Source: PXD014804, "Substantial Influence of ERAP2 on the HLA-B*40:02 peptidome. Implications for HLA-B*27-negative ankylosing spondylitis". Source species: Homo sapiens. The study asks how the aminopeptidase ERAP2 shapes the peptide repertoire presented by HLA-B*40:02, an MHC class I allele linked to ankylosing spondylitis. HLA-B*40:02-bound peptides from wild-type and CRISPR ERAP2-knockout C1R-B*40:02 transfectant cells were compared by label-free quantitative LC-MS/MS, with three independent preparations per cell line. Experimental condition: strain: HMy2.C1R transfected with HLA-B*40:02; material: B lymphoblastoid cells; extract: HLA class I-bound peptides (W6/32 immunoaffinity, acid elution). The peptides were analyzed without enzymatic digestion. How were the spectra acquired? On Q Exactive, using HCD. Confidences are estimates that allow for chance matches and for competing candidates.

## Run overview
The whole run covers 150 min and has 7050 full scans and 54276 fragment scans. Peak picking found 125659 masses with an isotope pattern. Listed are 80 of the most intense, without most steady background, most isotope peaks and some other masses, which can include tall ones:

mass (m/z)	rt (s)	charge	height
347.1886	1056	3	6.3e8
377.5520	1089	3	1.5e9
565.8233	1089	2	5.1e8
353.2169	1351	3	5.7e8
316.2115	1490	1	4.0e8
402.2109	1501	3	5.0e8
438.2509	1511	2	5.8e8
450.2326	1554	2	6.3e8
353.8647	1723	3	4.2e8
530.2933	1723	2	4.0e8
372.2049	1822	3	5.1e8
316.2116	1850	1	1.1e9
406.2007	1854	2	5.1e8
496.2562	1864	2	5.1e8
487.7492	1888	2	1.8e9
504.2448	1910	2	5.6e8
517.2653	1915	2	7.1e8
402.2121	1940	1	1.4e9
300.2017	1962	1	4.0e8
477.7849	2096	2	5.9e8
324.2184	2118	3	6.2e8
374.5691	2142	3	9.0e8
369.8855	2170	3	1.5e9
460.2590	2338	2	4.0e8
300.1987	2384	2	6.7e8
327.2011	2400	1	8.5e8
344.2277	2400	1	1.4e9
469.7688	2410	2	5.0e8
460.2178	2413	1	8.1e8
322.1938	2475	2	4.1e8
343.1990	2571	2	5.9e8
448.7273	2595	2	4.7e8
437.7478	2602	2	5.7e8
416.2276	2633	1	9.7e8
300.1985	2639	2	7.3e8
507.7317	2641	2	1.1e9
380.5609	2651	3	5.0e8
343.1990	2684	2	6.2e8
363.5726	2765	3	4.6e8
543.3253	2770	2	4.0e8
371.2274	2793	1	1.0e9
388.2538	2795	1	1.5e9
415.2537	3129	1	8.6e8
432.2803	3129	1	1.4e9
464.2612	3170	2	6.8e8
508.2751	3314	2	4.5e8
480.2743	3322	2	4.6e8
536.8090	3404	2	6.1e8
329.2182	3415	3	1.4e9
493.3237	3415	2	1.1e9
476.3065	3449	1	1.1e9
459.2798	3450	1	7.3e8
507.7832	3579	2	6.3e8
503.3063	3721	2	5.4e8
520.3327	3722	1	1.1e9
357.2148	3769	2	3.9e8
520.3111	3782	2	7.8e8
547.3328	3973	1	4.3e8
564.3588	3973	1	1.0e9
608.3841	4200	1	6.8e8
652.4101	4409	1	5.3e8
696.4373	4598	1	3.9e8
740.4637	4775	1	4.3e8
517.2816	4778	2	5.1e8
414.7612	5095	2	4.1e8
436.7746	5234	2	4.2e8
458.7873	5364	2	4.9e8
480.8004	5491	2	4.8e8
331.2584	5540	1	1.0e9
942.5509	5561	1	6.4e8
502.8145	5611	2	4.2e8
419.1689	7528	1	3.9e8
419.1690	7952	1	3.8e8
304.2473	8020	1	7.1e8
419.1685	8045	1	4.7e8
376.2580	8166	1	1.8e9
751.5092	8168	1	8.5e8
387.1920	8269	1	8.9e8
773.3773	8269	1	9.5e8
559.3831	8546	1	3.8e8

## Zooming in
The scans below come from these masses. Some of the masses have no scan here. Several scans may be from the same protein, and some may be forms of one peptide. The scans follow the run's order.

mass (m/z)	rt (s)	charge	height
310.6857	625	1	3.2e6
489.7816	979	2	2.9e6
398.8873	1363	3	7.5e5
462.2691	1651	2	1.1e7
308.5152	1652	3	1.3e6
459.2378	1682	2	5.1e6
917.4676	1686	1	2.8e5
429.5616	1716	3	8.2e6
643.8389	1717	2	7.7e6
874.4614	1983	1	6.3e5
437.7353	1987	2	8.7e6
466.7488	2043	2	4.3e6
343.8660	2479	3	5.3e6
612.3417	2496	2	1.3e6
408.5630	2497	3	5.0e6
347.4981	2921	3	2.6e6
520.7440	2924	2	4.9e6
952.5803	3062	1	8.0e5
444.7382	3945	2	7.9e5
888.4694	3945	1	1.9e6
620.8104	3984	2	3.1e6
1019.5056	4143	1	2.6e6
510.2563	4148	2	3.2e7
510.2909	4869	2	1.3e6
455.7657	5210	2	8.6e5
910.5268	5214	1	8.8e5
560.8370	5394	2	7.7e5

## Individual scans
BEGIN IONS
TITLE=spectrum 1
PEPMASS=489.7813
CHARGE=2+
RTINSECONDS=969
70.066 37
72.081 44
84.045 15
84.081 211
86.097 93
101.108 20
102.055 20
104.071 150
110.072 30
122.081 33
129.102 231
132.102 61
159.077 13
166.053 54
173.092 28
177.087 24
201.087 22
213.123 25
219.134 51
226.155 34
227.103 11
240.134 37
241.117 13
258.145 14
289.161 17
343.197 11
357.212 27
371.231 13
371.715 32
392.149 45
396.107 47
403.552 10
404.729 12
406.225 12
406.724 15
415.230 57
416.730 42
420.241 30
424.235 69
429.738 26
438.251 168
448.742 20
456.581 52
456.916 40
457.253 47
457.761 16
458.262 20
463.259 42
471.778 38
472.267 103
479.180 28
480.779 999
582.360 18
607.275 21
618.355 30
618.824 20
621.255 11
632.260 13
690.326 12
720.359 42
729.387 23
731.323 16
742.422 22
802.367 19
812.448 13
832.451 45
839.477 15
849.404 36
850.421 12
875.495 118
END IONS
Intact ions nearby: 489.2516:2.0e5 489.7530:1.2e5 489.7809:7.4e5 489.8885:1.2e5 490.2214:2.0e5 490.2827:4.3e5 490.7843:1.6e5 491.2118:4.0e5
Peak identities: none made
Best hit: not identified

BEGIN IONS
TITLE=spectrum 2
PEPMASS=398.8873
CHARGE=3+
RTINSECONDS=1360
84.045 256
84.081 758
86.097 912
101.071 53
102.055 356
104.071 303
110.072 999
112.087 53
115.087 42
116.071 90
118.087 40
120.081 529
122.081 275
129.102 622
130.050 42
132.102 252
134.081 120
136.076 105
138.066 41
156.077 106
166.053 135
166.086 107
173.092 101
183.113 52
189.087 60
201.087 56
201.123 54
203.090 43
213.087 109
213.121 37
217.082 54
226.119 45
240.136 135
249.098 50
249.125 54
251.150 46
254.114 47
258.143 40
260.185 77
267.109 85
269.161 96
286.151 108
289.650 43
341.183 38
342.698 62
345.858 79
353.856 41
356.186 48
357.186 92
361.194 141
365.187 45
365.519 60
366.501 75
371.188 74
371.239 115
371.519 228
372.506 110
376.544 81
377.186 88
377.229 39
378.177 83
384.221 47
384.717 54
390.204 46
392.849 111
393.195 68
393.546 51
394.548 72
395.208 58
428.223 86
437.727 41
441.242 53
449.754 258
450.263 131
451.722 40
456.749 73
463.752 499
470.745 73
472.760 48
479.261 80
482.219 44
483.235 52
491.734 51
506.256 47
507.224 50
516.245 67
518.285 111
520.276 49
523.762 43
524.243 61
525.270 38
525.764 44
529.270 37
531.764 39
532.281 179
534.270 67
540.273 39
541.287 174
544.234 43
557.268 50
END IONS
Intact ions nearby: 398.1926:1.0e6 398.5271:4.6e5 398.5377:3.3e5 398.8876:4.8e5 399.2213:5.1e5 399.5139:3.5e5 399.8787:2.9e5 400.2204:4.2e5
Peak identities: none made
Best hit: unknown

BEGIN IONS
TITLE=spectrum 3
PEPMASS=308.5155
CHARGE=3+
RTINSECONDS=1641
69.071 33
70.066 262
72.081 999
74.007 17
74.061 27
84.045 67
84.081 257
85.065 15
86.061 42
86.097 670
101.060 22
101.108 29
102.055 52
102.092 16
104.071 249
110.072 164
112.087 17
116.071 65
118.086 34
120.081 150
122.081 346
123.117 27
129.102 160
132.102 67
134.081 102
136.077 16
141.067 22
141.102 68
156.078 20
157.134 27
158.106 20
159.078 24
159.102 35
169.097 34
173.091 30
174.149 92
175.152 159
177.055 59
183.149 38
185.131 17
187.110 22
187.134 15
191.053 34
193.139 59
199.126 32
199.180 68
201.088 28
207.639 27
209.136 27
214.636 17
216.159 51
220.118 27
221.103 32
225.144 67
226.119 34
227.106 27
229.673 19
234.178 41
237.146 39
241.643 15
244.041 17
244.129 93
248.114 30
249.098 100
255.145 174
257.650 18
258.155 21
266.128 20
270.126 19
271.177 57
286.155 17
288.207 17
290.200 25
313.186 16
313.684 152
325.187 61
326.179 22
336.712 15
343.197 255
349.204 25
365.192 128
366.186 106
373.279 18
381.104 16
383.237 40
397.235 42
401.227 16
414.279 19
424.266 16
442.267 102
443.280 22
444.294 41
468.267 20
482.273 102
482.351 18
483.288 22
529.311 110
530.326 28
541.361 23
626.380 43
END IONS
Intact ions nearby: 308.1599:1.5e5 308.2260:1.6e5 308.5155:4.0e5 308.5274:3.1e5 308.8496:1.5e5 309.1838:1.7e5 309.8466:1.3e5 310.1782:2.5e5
Peak identities: y1 118.086; y2 255.145; y4 482.273; y4²⁺ 241.643; b2 244.129; b3 343.197; b4 442.267; y3-H2O 365.192; b2-H2O 226.119; b2-NH3 227.106; b3-H2O 325.187; a1 101.108; Imm-V 72.081; Imm-Q-NH3 84.045; Imm-K-NH3 84.081; Imm-H 110.072
Best hit: KDVVVQHV (0.95)
From: Sorting and assembly machinery component 50 homolog (SAMM50, Q9Y512)

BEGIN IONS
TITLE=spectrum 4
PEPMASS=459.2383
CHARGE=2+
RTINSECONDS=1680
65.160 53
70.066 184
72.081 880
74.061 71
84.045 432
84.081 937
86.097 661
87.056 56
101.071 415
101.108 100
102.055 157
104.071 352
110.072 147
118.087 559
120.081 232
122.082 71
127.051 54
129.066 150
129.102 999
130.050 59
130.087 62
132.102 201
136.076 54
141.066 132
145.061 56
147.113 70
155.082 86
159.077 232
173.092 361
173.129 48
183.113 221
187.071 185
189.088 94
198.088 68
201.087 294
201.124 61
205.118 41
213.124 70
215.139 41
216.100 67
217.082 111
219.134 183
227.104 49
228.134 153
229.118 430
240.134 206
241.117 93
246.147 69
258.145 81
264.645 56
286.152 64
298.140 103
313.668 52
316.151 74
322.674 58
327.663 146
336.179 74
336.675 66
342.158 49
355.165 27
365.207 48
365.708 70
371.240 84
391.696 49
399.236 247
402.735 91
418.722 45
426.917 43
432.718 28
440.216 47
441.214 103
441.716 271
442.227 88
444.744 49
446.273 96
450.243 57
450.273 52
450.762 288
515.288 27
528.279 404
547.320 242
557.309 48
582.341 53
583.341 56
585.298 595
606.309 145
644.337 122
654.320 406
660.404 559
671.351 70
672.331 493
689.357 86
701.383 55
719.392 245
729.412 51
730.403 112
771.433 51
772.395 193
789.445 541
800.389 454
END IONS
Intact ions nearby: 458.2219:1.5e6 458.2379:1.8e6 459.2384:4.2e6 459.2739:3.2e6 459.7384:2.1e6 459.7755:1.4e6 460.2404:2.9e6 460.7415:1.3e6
Peak identities: y1 118.087; y2 246.147; b2 286.152; b3 399.236; b4 528.279; b4²⁺ 264.645; b5 585.298; b6 672.331; b6²⁺ 336.675; b7 800.389; y2-H2O 228.134; y2-NH3 229.118; y3-NH3 316.151; b6-H2O 654.320; b6-H2O²⁺ 327.663; b7-H2O²⁺ 391.696; a3 371.240; a5 557.309; a6 644.337; a7 772.395; Imm-V 72.081; Imm-E-H2O 84.045; Imm-L/I 86.097; Imm-Q 101.071; Imm-E 102.055
Best hit: REIEGSQV (0.99)
From: Di-N-acetylchitobiase (CTBS, Q01459)

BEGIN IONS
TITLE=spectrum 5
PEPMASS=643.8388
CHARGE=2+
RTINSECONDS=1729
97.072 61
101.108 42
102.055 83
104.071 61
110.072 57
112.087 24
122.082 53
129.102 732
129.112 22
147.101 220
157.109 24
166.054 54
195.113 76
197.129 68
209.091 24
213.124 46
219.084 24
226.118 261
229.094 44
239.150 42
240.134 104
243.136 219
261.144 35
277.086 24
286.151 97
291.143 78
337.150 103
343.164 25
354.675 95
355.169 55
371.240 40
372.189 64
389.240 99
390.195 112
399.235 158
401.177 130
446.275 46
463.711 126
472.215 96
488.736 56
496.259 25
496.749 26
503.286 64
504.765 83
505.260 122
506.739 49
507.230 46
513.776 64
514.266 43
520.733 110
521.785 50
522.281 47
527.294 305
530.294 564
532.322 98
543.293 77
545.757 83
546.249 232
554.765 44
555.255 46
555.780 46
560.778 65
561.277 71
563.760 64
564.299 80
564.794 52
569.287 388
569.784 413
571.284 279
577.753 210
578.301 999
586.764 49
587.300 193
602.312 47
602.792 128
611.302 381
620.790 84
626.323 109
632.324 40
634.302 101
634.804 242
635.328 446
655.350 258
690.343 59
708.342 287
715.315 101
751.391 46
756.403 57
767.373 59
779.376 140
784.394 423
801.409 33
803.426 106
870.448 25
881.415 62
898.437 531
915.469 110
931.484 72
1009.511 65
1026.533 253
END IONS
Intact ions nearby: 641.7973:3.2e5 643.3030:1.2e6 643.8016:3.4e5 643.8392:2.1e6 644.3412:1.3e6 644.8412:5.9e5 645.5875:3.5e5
Peak identities: y2 261.144; y3 389.240; y4 503.286; y5 632.324; b2 286.151; b3 399.235; b4 527.294; b5 655.350; b6 784.394; b7 898.437; b8 1026.533; y2-H2O 243.136; b6-NH3 767.373; b7-NH3 881.415; b8-NH3 1009.511; b8-H2O²⁺ 504.765; b8-NH3²⁺ 505.260; b9-H2O²⁺ 569.287; a1 129.112; a3 371.240; a6 756.403; a7 870.448; precursor-NH3²⁺ 635.328; internal ENK 372.189; Imm-K 101.108; Imm-E 102.055; Imm-R-NH3 112.087; b9-H2O²⁺ 13C 569.784
Best hit: RELQQENKEL (0.99)
From: FGFR1 oncogene partner 2 (FGFR1OP2, Q9NVK5)
Probable co-eluting peptide: REDAVHAM(ox)NNL (2+), giving b3 401.177; b4 472.215; b5 571.284; b6 708.342; y6 715.315; b7 779.376

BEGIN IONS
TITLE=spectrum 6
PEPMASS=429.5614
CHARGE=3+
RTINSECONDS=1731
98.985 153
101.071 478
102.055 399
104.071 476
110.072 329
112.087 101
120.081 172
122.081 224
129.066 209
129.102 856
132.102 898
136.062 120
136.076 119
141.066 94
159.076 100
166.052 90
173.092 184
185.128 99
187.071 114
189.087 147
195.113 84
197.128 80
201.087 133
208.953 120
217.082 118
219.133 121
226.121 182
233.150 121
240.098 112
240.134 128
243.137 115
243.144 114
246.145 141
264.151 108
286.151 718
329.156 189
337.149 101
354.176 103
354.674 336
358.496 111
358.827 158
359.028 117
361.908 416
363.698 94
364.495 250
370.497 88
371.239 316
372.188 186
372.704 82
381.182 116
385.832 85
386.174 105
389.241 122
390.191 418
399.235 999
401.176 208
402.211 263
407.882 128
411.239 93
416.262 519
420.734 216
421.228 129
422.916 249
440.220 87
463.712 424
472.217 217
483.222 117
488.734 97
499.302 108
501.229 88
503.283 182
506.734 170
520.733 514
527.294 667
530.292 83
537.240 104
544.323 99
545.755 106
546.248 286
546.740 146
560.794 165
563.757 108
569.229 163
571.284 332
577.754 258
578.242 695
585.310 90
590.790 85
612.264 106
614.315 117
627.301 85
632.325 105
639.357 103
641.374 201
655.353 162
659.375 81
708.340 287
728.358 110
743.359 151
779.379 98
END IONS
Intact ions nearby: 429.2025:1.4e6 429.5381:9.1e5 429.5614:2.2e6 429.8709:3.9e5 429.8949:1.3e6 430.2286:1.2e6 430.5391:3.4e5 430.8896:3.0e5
The same neutral mass as scan 5, in a different charge state and at about the same time. The peaks in common include scan 5's b2, b3, b4, b5, y3, y4 and y5.
Peak identities: y1 132.102; y3 389.241; y4 503.283; y5 632.325; b2 286.151; b3 399.235; b4 527.294; b4²⁺ 264.151; b5 655.353; y2-H2O 243.137; y5-H2O 614.315; y6-NH3 743.359; a3 371.239; a4 499.302; internal ENK-H2O 354.176; internal ENK 372.188; internal ENKE 501.229; Imm-Q 101.071; Imm-E 102.055; Imm-R-NH3 112.087
Best hit: RELQQENKEL (0.99)
From: FGFR1 oncogene partner 2 (FGFR1OP2, Q9NVK5)
Probable co-eluting peptide: REDAVHAM(ox)NNL (3+), giving y2 246.145; b3 401.176; b4 472.217; b5 571.284; b6 708.340; b7 779.379

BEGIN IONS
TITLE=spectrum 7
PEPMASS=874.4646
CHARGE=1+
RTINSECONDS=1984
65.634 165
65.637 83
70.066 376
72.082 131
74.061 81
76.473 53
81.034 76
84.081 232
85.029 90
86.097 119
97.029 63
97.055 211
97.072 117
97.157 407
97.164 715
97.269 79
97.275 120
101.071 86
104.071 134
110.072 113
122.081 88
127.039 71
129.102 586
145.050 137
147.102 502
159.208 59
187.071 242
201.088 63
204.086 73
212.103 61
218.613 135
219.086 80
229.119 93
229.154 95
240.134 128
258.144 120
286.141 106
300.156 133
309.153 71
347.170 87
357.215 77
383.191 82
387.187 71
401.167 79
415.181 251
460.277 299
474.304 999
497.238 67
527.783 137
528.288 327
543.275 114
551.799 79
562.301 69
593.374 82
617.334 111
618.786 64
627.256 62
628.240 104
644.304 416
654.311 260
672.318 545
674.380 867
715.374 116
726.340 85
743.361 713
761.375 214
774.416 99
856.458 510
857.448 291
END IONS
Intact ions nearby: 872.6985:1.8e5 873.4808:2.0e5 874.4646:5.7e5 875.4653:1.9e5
Peak identities: y4 474.304; y6 674.380; b2 201.088; b4 401.167; b6 644.304; b7 743.361; b7-NH3 726.340; a7 715.374; precursor-H2O 856.458; precursor-NH3 857.448; Imm-V 72.082; Imm-L/I 86.097
Best hit: AEAESRVL (0.95)
From: Cdc42-interacting protein 4 (TRIP10, Q15642)

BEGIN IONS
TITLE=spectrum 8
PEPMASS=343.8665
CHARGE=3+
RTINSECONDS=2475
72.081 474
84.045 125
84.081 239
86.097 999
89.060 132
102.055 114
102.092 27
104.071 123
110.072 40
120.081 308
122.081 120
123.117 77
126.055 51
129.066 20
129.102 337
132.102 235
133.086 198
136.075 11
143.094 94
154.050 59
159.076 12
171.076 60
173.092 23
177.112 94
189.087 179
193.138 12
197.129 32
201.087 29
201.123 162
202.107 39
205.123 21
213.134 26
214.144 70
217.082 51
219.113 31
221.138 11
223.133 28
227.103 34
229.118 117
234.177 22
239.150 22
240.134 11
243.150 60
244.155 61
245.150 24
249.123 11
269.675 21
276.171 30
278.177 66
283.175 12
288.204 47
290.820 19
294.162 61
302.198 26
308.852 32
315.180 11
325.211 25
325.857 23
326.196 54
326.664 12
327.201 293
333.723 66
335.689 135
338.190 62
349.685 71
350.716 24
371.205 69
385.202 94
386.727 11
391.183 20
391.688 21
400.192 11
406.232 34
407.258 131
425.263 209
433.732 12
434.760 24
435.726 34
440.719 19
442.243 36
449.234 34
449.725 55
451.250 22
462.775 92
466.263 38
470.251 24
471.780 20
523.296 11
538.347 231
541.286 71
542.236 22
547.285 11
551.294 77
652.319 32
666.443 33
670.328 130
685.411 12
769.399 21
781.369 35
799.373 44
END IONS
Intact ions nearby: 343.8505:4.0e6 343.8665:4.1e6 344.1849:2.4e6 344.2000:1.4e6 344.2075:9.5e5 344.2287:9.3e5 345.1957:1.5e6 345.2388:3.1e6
Peak identities: y1 132.102; y2 288.204; y3 425.263; y3²⁺ 213.134; y4 538.347; y4²⁺ 269.675; y5 685.411; y6²⁺ 386.727; y7²⁺ 451.250; b3²⁺ 173.092; y7-H2O²⁺ 442.243; b2-H2O 240.134; b5-H2O²⁺ 294.162; precursor-NH3³⁺ 338.190; Imm-E-H2O 84.045; Imm-K-NH3 84.081; Imm-L/I 86.097; Imm-E 102.055; Imm-H 110.072; Imm-F 120.081
Best hit: KESFLHRL (0.99)
From: Nucleolar protein 8 (NOL8, Q76FK4)

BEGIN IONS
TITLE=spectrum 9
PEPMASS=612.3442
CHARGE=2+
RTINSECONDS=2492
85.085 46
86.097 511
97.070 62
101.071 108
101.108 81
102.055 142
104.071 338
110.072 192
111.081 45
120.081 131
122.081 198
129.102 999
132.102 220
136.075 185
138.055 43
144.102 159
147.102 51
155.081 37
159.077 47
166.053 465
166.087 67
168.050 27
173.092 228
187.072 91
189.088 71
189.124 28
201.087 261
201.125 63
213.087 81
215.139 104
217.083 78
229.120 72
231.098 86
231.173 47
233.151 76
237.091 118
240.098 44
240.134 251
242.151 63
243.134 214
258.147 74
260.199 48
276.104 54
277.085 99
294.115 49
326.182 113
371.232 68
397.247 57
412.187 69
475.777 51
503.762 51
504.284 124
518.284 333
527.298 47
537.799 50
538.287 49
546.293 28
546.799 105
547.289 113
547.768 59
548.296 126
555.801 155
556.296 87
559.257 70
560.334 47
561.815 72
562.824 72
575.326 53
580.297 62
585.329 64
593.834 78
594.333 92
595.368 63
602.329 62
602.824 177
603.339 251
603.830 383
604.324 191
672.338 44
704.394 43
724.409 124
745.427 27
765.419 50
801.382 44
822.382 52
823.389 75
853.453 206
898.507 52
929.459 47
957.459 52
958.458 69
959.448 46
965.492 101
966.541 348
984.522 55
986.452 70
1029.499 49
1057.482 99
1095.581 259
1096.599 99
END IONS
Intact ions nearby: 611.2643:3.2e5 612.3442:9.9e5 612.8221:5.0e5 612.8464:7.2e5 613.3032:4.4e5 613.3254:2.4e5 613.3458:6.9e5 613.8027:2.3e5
Peak identities: y1 132.102; y2 189.124; y3 326.182; y5 595.368; y6 724.409; y7 853.453; y8 966.541; y9 1095.581; y9²⁺ 548.296; b2 258.147; b3 371.232; b7 898.507; b8²⁺ 518.284; b9²⁺ 546.799; b2-H2O 240.134; b9-H2O²⁺ 537.799; b9-NH3²⁺ 538.287; a1 101.108; precursor-H2O²⁺ 603.339; precursor-NH3²⁺ 603.830; Imm-L/I 86.097; Imm-E 102.055; Imm-H 110.072
Best hit: KEIEERLHGL (0.90)
From: Phospholipase DDHD1 (DDHD1, Q8NEL9)

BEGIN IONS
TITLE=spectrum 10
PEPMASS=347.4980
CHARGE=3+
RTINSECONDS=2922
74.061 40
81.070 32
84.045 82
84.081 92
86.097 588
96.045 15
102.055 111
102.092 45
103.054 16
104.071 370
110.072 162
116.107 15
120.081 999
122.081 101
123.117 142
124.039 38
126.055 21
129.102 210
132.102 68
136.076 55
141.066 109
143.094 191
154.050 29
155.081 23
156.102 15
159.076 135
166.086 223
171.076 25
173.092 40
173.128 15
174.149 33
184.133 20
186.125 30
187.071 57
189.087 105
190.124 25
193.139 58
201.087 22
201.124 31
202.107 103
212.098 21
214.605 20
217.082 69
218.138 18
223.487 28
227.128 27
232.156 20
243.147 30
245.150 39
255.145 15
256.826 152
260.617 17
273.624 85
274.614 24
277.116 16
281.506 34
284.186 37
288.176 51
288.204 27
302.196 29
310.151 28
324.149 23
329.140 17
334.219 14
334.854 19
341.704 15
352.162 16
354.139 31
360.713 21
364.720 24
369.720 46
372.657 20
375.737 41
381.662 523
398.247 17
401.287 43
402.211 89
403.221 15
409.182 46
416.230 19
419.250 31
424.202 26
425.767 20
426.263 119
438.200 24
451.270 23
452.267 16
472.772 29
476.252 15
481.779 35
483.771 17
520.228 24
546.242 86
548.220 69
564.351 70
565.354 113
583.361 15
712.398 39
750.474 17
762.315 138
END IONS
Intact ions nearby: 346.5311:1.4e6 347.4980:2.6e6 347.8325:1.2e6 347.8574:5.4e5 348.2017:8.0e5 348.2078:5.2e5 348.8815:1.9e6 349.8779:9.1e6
Peak identities: y1 166.086; b2 217.082; b3 354.139; b5 548.220; b5²⁺ 274.614; b6²⁺ 324.149; b7 762.315; b7²⁺ 381.662; b8²⁺ 438.200; b7-H2O²⁺ 372.657; a2 189.087; a5 520.228; internal HVD 352.162; internal GHVD 409.182; Imm-E-H2O 84.045; Imm-L/I 86.097; Imm-E 102.055; Imm-H 110.072; Imm-F 120.081
Best hit: SEHGHVDLF (0.99)
From: Serine/threonine-protein kinase ATR (ATR, Q13535)

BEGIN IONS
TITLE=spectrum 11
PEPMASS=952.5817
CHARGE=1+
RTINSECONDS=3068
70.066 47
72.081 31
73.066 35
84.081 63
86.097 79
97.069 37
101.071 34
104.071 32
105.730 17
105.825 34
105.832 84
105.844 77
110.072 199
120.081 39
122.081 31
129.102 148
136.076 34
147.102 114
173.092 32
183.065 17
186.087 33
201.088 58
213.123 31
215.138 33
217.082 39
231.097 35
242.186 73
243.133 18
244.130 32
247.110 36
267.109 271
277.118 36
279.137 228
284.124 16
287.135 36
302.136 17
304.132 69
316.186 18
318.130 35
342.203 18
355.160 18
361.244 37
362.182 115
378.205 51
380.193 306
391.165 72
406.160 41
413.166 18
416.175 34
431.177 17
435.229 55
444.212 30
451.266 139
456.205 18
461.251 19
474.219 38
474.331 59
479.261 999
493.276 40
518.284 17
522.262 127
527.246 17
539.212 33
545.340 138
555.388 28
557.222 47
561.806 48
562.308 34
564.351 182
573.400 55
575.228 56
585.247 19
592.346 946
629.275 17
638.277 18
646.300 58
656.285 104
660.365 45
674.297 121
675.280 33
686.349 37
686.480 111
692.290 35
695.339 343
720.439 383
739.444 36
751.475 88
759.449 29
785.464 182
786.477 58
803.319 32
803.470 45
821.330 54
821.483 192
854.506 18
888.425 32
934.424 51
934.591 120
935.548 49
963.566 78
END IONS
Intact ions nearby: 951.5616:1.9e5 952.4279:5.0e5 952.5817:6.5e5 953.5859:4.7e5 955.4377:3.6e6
Peak identities: y3 361.244; y4 474.331; y5 573.400; y6 686.480; b2 267.109; b3 380.193; b4 479.261; b5 592.346; b6 720.439; b7 821.483; y2-H2O 215.138; y5-H2O 555.388; b4-H2O 461.251; b7-H2O 803.470; a4 451.266; a5 564.351; precursor-NH3 935.548; internal IK 242.186; internal EL 243.133; internal ELV 342.203; Imm-V 72.081; Imm-K-NH3 84.081; Imm-L/I 86.097; Imm-H 110.072
Best hit: HELVIKTL (0.99)
From: Regulator of MON1-CCZ1 complex (RMC1, Q96DM3)
Probable co-eluting peptide: AETESGVM(ox)L (1+), giving b2 201.088; y2 279.137; b3 302.136; y3 378.205; b4 431.177; y4 435.229; y5 522.262; b6 575.228; b7 674.297; b8 821.330

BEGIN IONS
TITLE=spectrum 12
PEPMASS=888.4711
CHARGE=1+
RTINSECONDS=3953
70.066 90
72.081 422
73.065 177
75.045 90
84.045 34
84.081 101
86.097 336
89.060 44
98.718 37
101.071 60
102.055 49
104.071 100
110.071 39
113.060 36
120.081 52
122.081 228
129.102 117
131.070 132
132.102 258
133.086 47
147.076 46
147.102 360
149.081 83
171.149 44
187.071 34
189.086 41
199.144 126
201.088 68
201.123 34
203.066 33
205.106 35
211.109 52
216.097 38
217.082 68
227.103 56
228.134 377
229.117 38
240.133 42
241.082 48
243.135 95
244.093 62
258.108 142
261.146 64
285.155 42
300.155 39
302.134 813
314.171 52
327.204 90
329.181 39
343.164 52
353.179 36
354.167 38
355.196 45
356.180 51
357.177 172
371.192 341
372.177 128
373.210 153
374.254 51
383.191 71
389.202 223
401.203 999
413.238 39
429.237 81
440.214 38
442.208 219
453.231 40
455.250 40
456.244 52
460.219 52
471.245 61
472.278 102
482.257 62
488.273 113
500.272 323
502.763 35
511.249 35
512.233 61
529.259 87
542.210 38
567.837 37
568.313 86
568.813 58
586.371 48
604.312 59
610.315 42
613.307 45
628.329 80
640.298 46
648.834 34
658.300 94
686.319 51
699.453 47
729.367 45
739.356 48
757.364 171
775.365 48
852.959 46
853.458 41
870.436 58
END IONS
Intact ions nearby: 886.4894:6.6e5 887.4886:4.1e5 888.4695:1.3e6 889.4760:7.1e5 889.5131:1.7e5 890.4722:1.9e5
Peak identities: y1 132.102; y2 261.146; y3 389.202; y4 488.273; b2 203.066; b3 302.134; b4 401.203; b5 500.272; b6 628.329; b7 757.364; y2-H2O 243.135; y3-H2O 371.192; y4-NH3 471.245; b4-H2O 383.191; b5-H2O 482.257; b6-H2O 610.315; b7-H2O 739.356; a4 373.210; a5 472.278; internal DVV 314.171; internal VVQ 327.204; internal VQE 357.177; internal DVVV 413.238; internal VVQE 456.244; Imm-V 72.081; Imm-E-H2O 84.045; Imm-L/I 86.097; Imm-Q 101.071; Imm-E 102.055
Best hit: SDVVVQEL (0.95)
From: Acetyl-coenzyme A synthetase 2-like, mitochondrial (ACSS1, Q9NUB1)

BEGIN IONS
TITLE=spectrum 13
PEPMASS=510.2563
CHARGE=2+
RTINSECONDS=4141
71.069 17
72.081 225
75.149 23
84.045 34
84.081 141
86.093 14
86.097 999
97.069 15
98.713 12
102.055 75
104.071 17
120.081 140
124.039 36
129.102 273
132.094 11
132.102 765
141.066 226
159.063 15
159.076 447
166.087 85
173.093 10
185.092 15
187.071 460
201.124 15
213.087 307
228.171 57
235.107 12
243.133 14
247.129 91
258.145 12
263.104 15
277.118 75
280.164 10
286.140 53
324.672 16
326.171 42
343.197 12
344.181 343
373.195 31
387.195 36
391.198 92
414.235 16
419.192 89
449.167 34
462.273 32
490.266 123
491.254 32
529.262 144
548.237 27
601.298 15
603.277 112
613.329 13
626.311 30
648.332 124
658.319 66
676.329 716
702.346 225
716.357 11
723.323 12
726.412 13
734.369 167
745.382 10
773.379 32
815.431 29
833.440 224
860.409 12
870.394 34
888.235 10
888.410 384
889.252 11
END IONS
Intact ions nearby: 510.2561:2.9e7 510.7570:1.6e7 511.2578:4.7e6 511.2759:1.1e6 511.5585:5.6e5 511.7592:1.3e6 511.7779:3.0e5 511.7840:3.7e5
Peak identities: y1 132.102; y2 247.129; y3 344.181; y4 491.254; y6 734.369; y7 833.440; b2 187.071; b3 286.140; b4 414.235; b5 529.262; b6 676.329; b7 773.379; b7²⁺ 387.195; b8 888.410; y3-H2O 326.171; y6-H2O 716.357; y7-H2O 815.431; b6-H2O 658.319; b8-H2O 870.394; a2 159.076; a3 258.145; a6 648.332; a7 745.382; internal PD-CO 185.092; internal PD 213.087; internal VK 228.171; internal DF-CO 235.107; internal DF 263.104; internal VKD 343.197; internal KDF 391.198; internal VKDF 490.266; Imm-V 72.081; Imm-E-H2O 84.045; Imm-K-NH3 84.081; Imm-L/I 86.097; Imm-E 102.055; Imm-F 120.081
Best hit: GEVKDFPDL (0.99)
From: ADP-ribosylation factor-binding protein GGA2 (GGA2, Q9UJY4)

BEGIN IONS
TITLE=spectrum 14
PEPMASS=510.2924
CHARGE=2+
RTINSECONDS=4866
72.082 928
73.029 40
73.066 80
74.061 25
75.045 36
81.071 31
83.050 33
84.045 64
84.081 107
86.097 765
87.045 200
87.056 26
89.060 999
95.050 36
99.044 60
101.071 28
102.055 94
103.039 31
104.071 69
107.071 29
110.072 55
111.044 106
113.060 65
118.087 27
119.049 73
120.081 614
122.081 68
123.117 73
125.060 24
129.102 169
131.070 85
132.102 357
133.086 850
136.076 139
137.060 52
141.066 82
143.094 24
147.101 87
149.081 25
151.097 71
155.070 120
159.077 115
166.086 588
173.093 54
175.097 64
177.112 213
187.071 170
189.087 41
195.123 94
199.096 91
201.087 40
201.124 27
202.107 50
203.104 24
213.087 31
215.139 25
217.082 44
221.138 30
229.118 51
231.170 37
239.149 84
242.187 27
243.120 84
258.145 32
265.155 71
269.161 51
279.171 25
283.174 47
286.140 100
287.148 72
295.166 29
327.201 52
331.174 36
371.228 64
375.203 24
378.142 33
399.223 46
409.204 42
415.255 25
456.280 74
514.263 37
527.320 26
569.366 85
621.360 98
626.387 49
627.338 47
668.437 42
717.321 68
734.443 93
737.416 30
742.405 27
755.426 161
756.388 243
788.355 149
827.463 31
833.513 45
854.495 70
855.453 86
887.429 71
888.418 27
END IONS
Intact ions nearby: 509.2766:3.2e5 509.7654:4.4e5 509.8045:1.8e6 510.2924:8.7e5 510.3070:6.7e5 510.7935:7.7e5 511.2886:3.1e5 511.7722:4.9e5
Peak identities: y1 166.086; y2 265.155; y5 621.360; y6 734.443; y7 833.513; b2 187.071; b3 286.140; b4 399.223; b5 527.320; b6 626.387; b7 755.426; b8 854.495; b7-H2O 737.416; a2 159.077; a3 258.145; a4 371.228; internal DVLK 456.280; Imm-V 72.082; Imm-E-H2O 84.045; Imm-K-NH3 84.081; Imm-L/I 86.097; Imm-E 102.055; Imm-F 120.081
Best hit: ADVLKVEVF (0.99)
From: Eukaryotic translation initiation factor 6 (EIF6, P56537)

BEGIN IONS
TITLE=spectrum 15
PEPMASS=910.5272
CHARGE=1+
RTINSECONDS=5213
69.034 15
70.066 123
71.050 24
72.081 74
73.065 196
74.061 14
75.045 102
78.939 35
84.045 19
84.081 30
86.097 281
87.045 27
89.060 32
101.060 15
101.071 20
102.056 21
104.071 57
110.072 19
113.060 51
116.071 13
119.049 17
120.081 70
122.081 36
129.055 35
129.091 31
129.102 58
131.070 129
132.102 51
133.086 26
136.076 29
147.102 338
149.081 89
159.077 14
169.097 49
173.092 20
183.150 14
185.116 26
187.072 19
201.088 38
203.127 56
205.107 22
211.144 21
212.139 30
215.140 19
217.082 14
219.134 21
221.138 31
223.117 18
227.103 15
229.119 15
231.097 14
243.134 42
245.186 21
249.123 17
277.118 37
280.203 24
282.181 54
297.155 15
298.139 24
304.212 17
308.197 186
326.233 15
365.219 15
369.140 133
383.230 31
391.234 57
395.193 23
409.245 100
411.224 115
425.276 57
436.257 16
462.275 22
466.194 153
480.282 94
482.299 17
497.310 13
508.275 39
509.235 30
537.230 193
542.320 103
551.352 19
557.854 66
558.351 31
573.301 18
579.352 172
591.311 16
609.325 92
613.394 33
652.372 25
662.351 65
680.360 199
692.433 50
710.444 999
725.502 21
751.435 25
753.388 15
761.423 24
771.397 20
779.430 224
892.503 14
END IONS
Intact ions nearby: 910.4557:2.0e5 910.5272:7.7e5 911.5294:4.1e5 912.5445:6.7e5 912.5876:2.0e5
Peak identities: y1 132.102; y6 613.394; y7 710.444; b2 201.088; b3 298.139; b4 395.193; b5 508.275; b6 609.325; b7 680.360; b8 779.430; y7-H2O 692.433; b6-H2O 591.311; b7-H2O 662.351; b8-H2O 761.423; a2 173.092; a5 480.282; a7 652.372; a8 751.435; precursor-H2O 892.503; internal PPL 308.197; internal PLTA 383.230; internal PPLT 409.245; internal PLTAV 482.299; internal PPLTAV 579.352; Imm-P 70.066; Imm-V 72.081; Imm-T 74.061; Imm-E-H2O 84.045; Imm-L/I 86.097; Imm-E 102.056
Best hit: AEPPLTAVL (0.99)
From: E3 ubiquitin-protein ligase TRIM33 (TRIM33, Q9UPN9)

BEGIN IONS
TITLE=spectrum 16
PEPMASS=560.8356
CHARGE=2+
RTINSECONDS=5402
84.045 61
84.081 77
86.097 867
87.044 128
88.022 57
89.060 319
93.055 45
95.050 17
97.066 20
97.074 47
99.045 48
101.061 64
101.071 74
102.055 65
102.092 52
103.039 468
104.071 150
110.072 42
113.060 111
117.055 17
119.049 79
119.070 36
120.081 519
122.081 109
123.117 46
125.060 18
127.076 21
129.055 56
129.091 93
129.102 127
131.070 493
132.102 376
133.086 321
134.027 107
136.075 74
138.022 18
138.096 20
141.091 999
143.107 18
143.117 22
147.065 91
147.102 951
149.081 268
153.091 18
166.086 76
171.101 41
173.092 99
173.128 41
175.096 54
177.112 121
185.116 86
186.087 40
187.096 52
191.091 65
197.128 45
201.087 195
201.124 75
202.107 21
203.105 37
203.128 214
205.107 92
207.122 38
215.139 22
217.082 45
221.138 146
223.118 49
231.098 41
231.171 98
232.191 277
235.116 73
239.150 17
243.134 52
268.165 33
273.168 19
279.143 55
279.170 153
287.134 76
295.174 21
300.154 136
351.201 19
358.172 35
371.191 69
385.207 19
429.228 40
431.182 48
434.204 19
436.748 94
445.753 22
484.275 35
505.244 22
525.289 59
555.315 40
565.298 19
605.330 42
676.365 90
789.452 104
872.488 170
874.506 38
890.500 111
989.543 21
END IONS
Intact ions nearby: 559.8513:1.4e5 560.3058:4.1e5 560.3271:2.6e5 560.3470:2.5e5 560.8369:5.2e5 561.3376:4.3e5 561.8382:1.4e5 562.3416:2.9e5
Peak identities: y1 132.102; y2 231.171; b5 605.330; b6 676.365; b7 789.452; b8 890.500; b8²⁺ 445.753; b8-H2O 872.488; b8-H2O²⁺ 436.748; Imm-E-H2O 84.045; Imm-K-NH3 84.081; Imm-L/I 86.097; Imm-E 102.055; Imm-Y 136.075
Best hit: KEALYALTVL (0.95)
From: ADP-ribosylation factor-binding protein GGA2 (GGA2, Q9UJY4)

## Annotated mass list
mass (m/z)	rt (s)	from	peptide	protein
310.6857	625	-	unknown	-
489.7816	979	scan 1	unknown	-
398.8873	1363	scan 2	unknown	-
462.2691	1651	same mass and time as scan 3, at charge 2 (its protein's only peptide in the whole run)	KDVVVQHV	SAMM50 (rests on one peptide)
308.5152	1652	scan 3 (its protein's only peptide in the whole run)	KDVVVQHV	SAMM50 (rests on one peptide)
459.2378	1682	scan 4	REIEGSQV	CTBS
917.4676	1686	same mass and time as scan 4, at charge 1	REIEGSQV	CTBS
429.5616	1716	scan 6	RELQQENKEL	FGFR1OP2
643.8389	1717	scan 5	RELQQENKEL	FGFR1OP2
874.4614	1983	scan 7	AEAESRVL	TRIP10
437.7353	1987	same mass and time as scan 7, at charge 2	AEAESRVL	TRIP10
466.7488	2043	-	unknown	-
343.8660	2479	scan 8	KESFLHRL	NOL8
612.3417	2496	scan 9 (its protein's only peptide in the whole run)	KEIEERLHGL	DDHD1 (rests on one peptide)
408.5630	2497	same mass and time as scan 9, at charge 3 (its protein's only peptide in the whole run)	KEIEERLHGL	DDHD1 (rests on one peptide)
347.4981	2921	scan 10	SEHGHVDLF	ATR
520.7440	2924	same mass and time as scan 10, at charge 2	SEHGHVDLF	ATR
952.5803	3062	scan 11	HELVIKTL	RMC1
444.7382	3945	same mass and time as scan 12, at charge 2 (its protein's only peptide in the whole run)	SDVVVQEL	ACSS1 (rests on one peptide)
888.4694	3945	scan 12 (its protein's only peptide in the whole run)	SDVVVQEL	ACSS1 (rests on one peptide)
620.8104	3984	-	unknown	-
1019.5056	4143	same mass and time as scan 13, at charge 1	GEVKDFPDL	GGA2
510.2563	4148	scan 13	GEVKDFPDL	GGA2
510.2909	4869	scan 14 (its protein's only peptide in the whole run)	ADVLKVEVF	EIF6 (rests on one peptide)
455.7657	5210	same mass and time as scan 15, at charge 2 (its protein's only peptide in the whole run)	AEPPLTAVL	TRIM33 (rests on one peptide)
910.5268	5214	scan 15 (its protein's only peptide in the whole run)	AEPPLTAVL	TRIM33 (rests on one peptide)
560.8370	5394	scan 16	KEALYALTVL	GGA2

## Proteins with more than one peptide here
- Scans 13 and 16: 2 peptides of ADP-ribosylation factor-binding protein GGA2 (GGA2, Q9UJY4). These scans cover residues 77-86 and 599-607 of its 613 residues.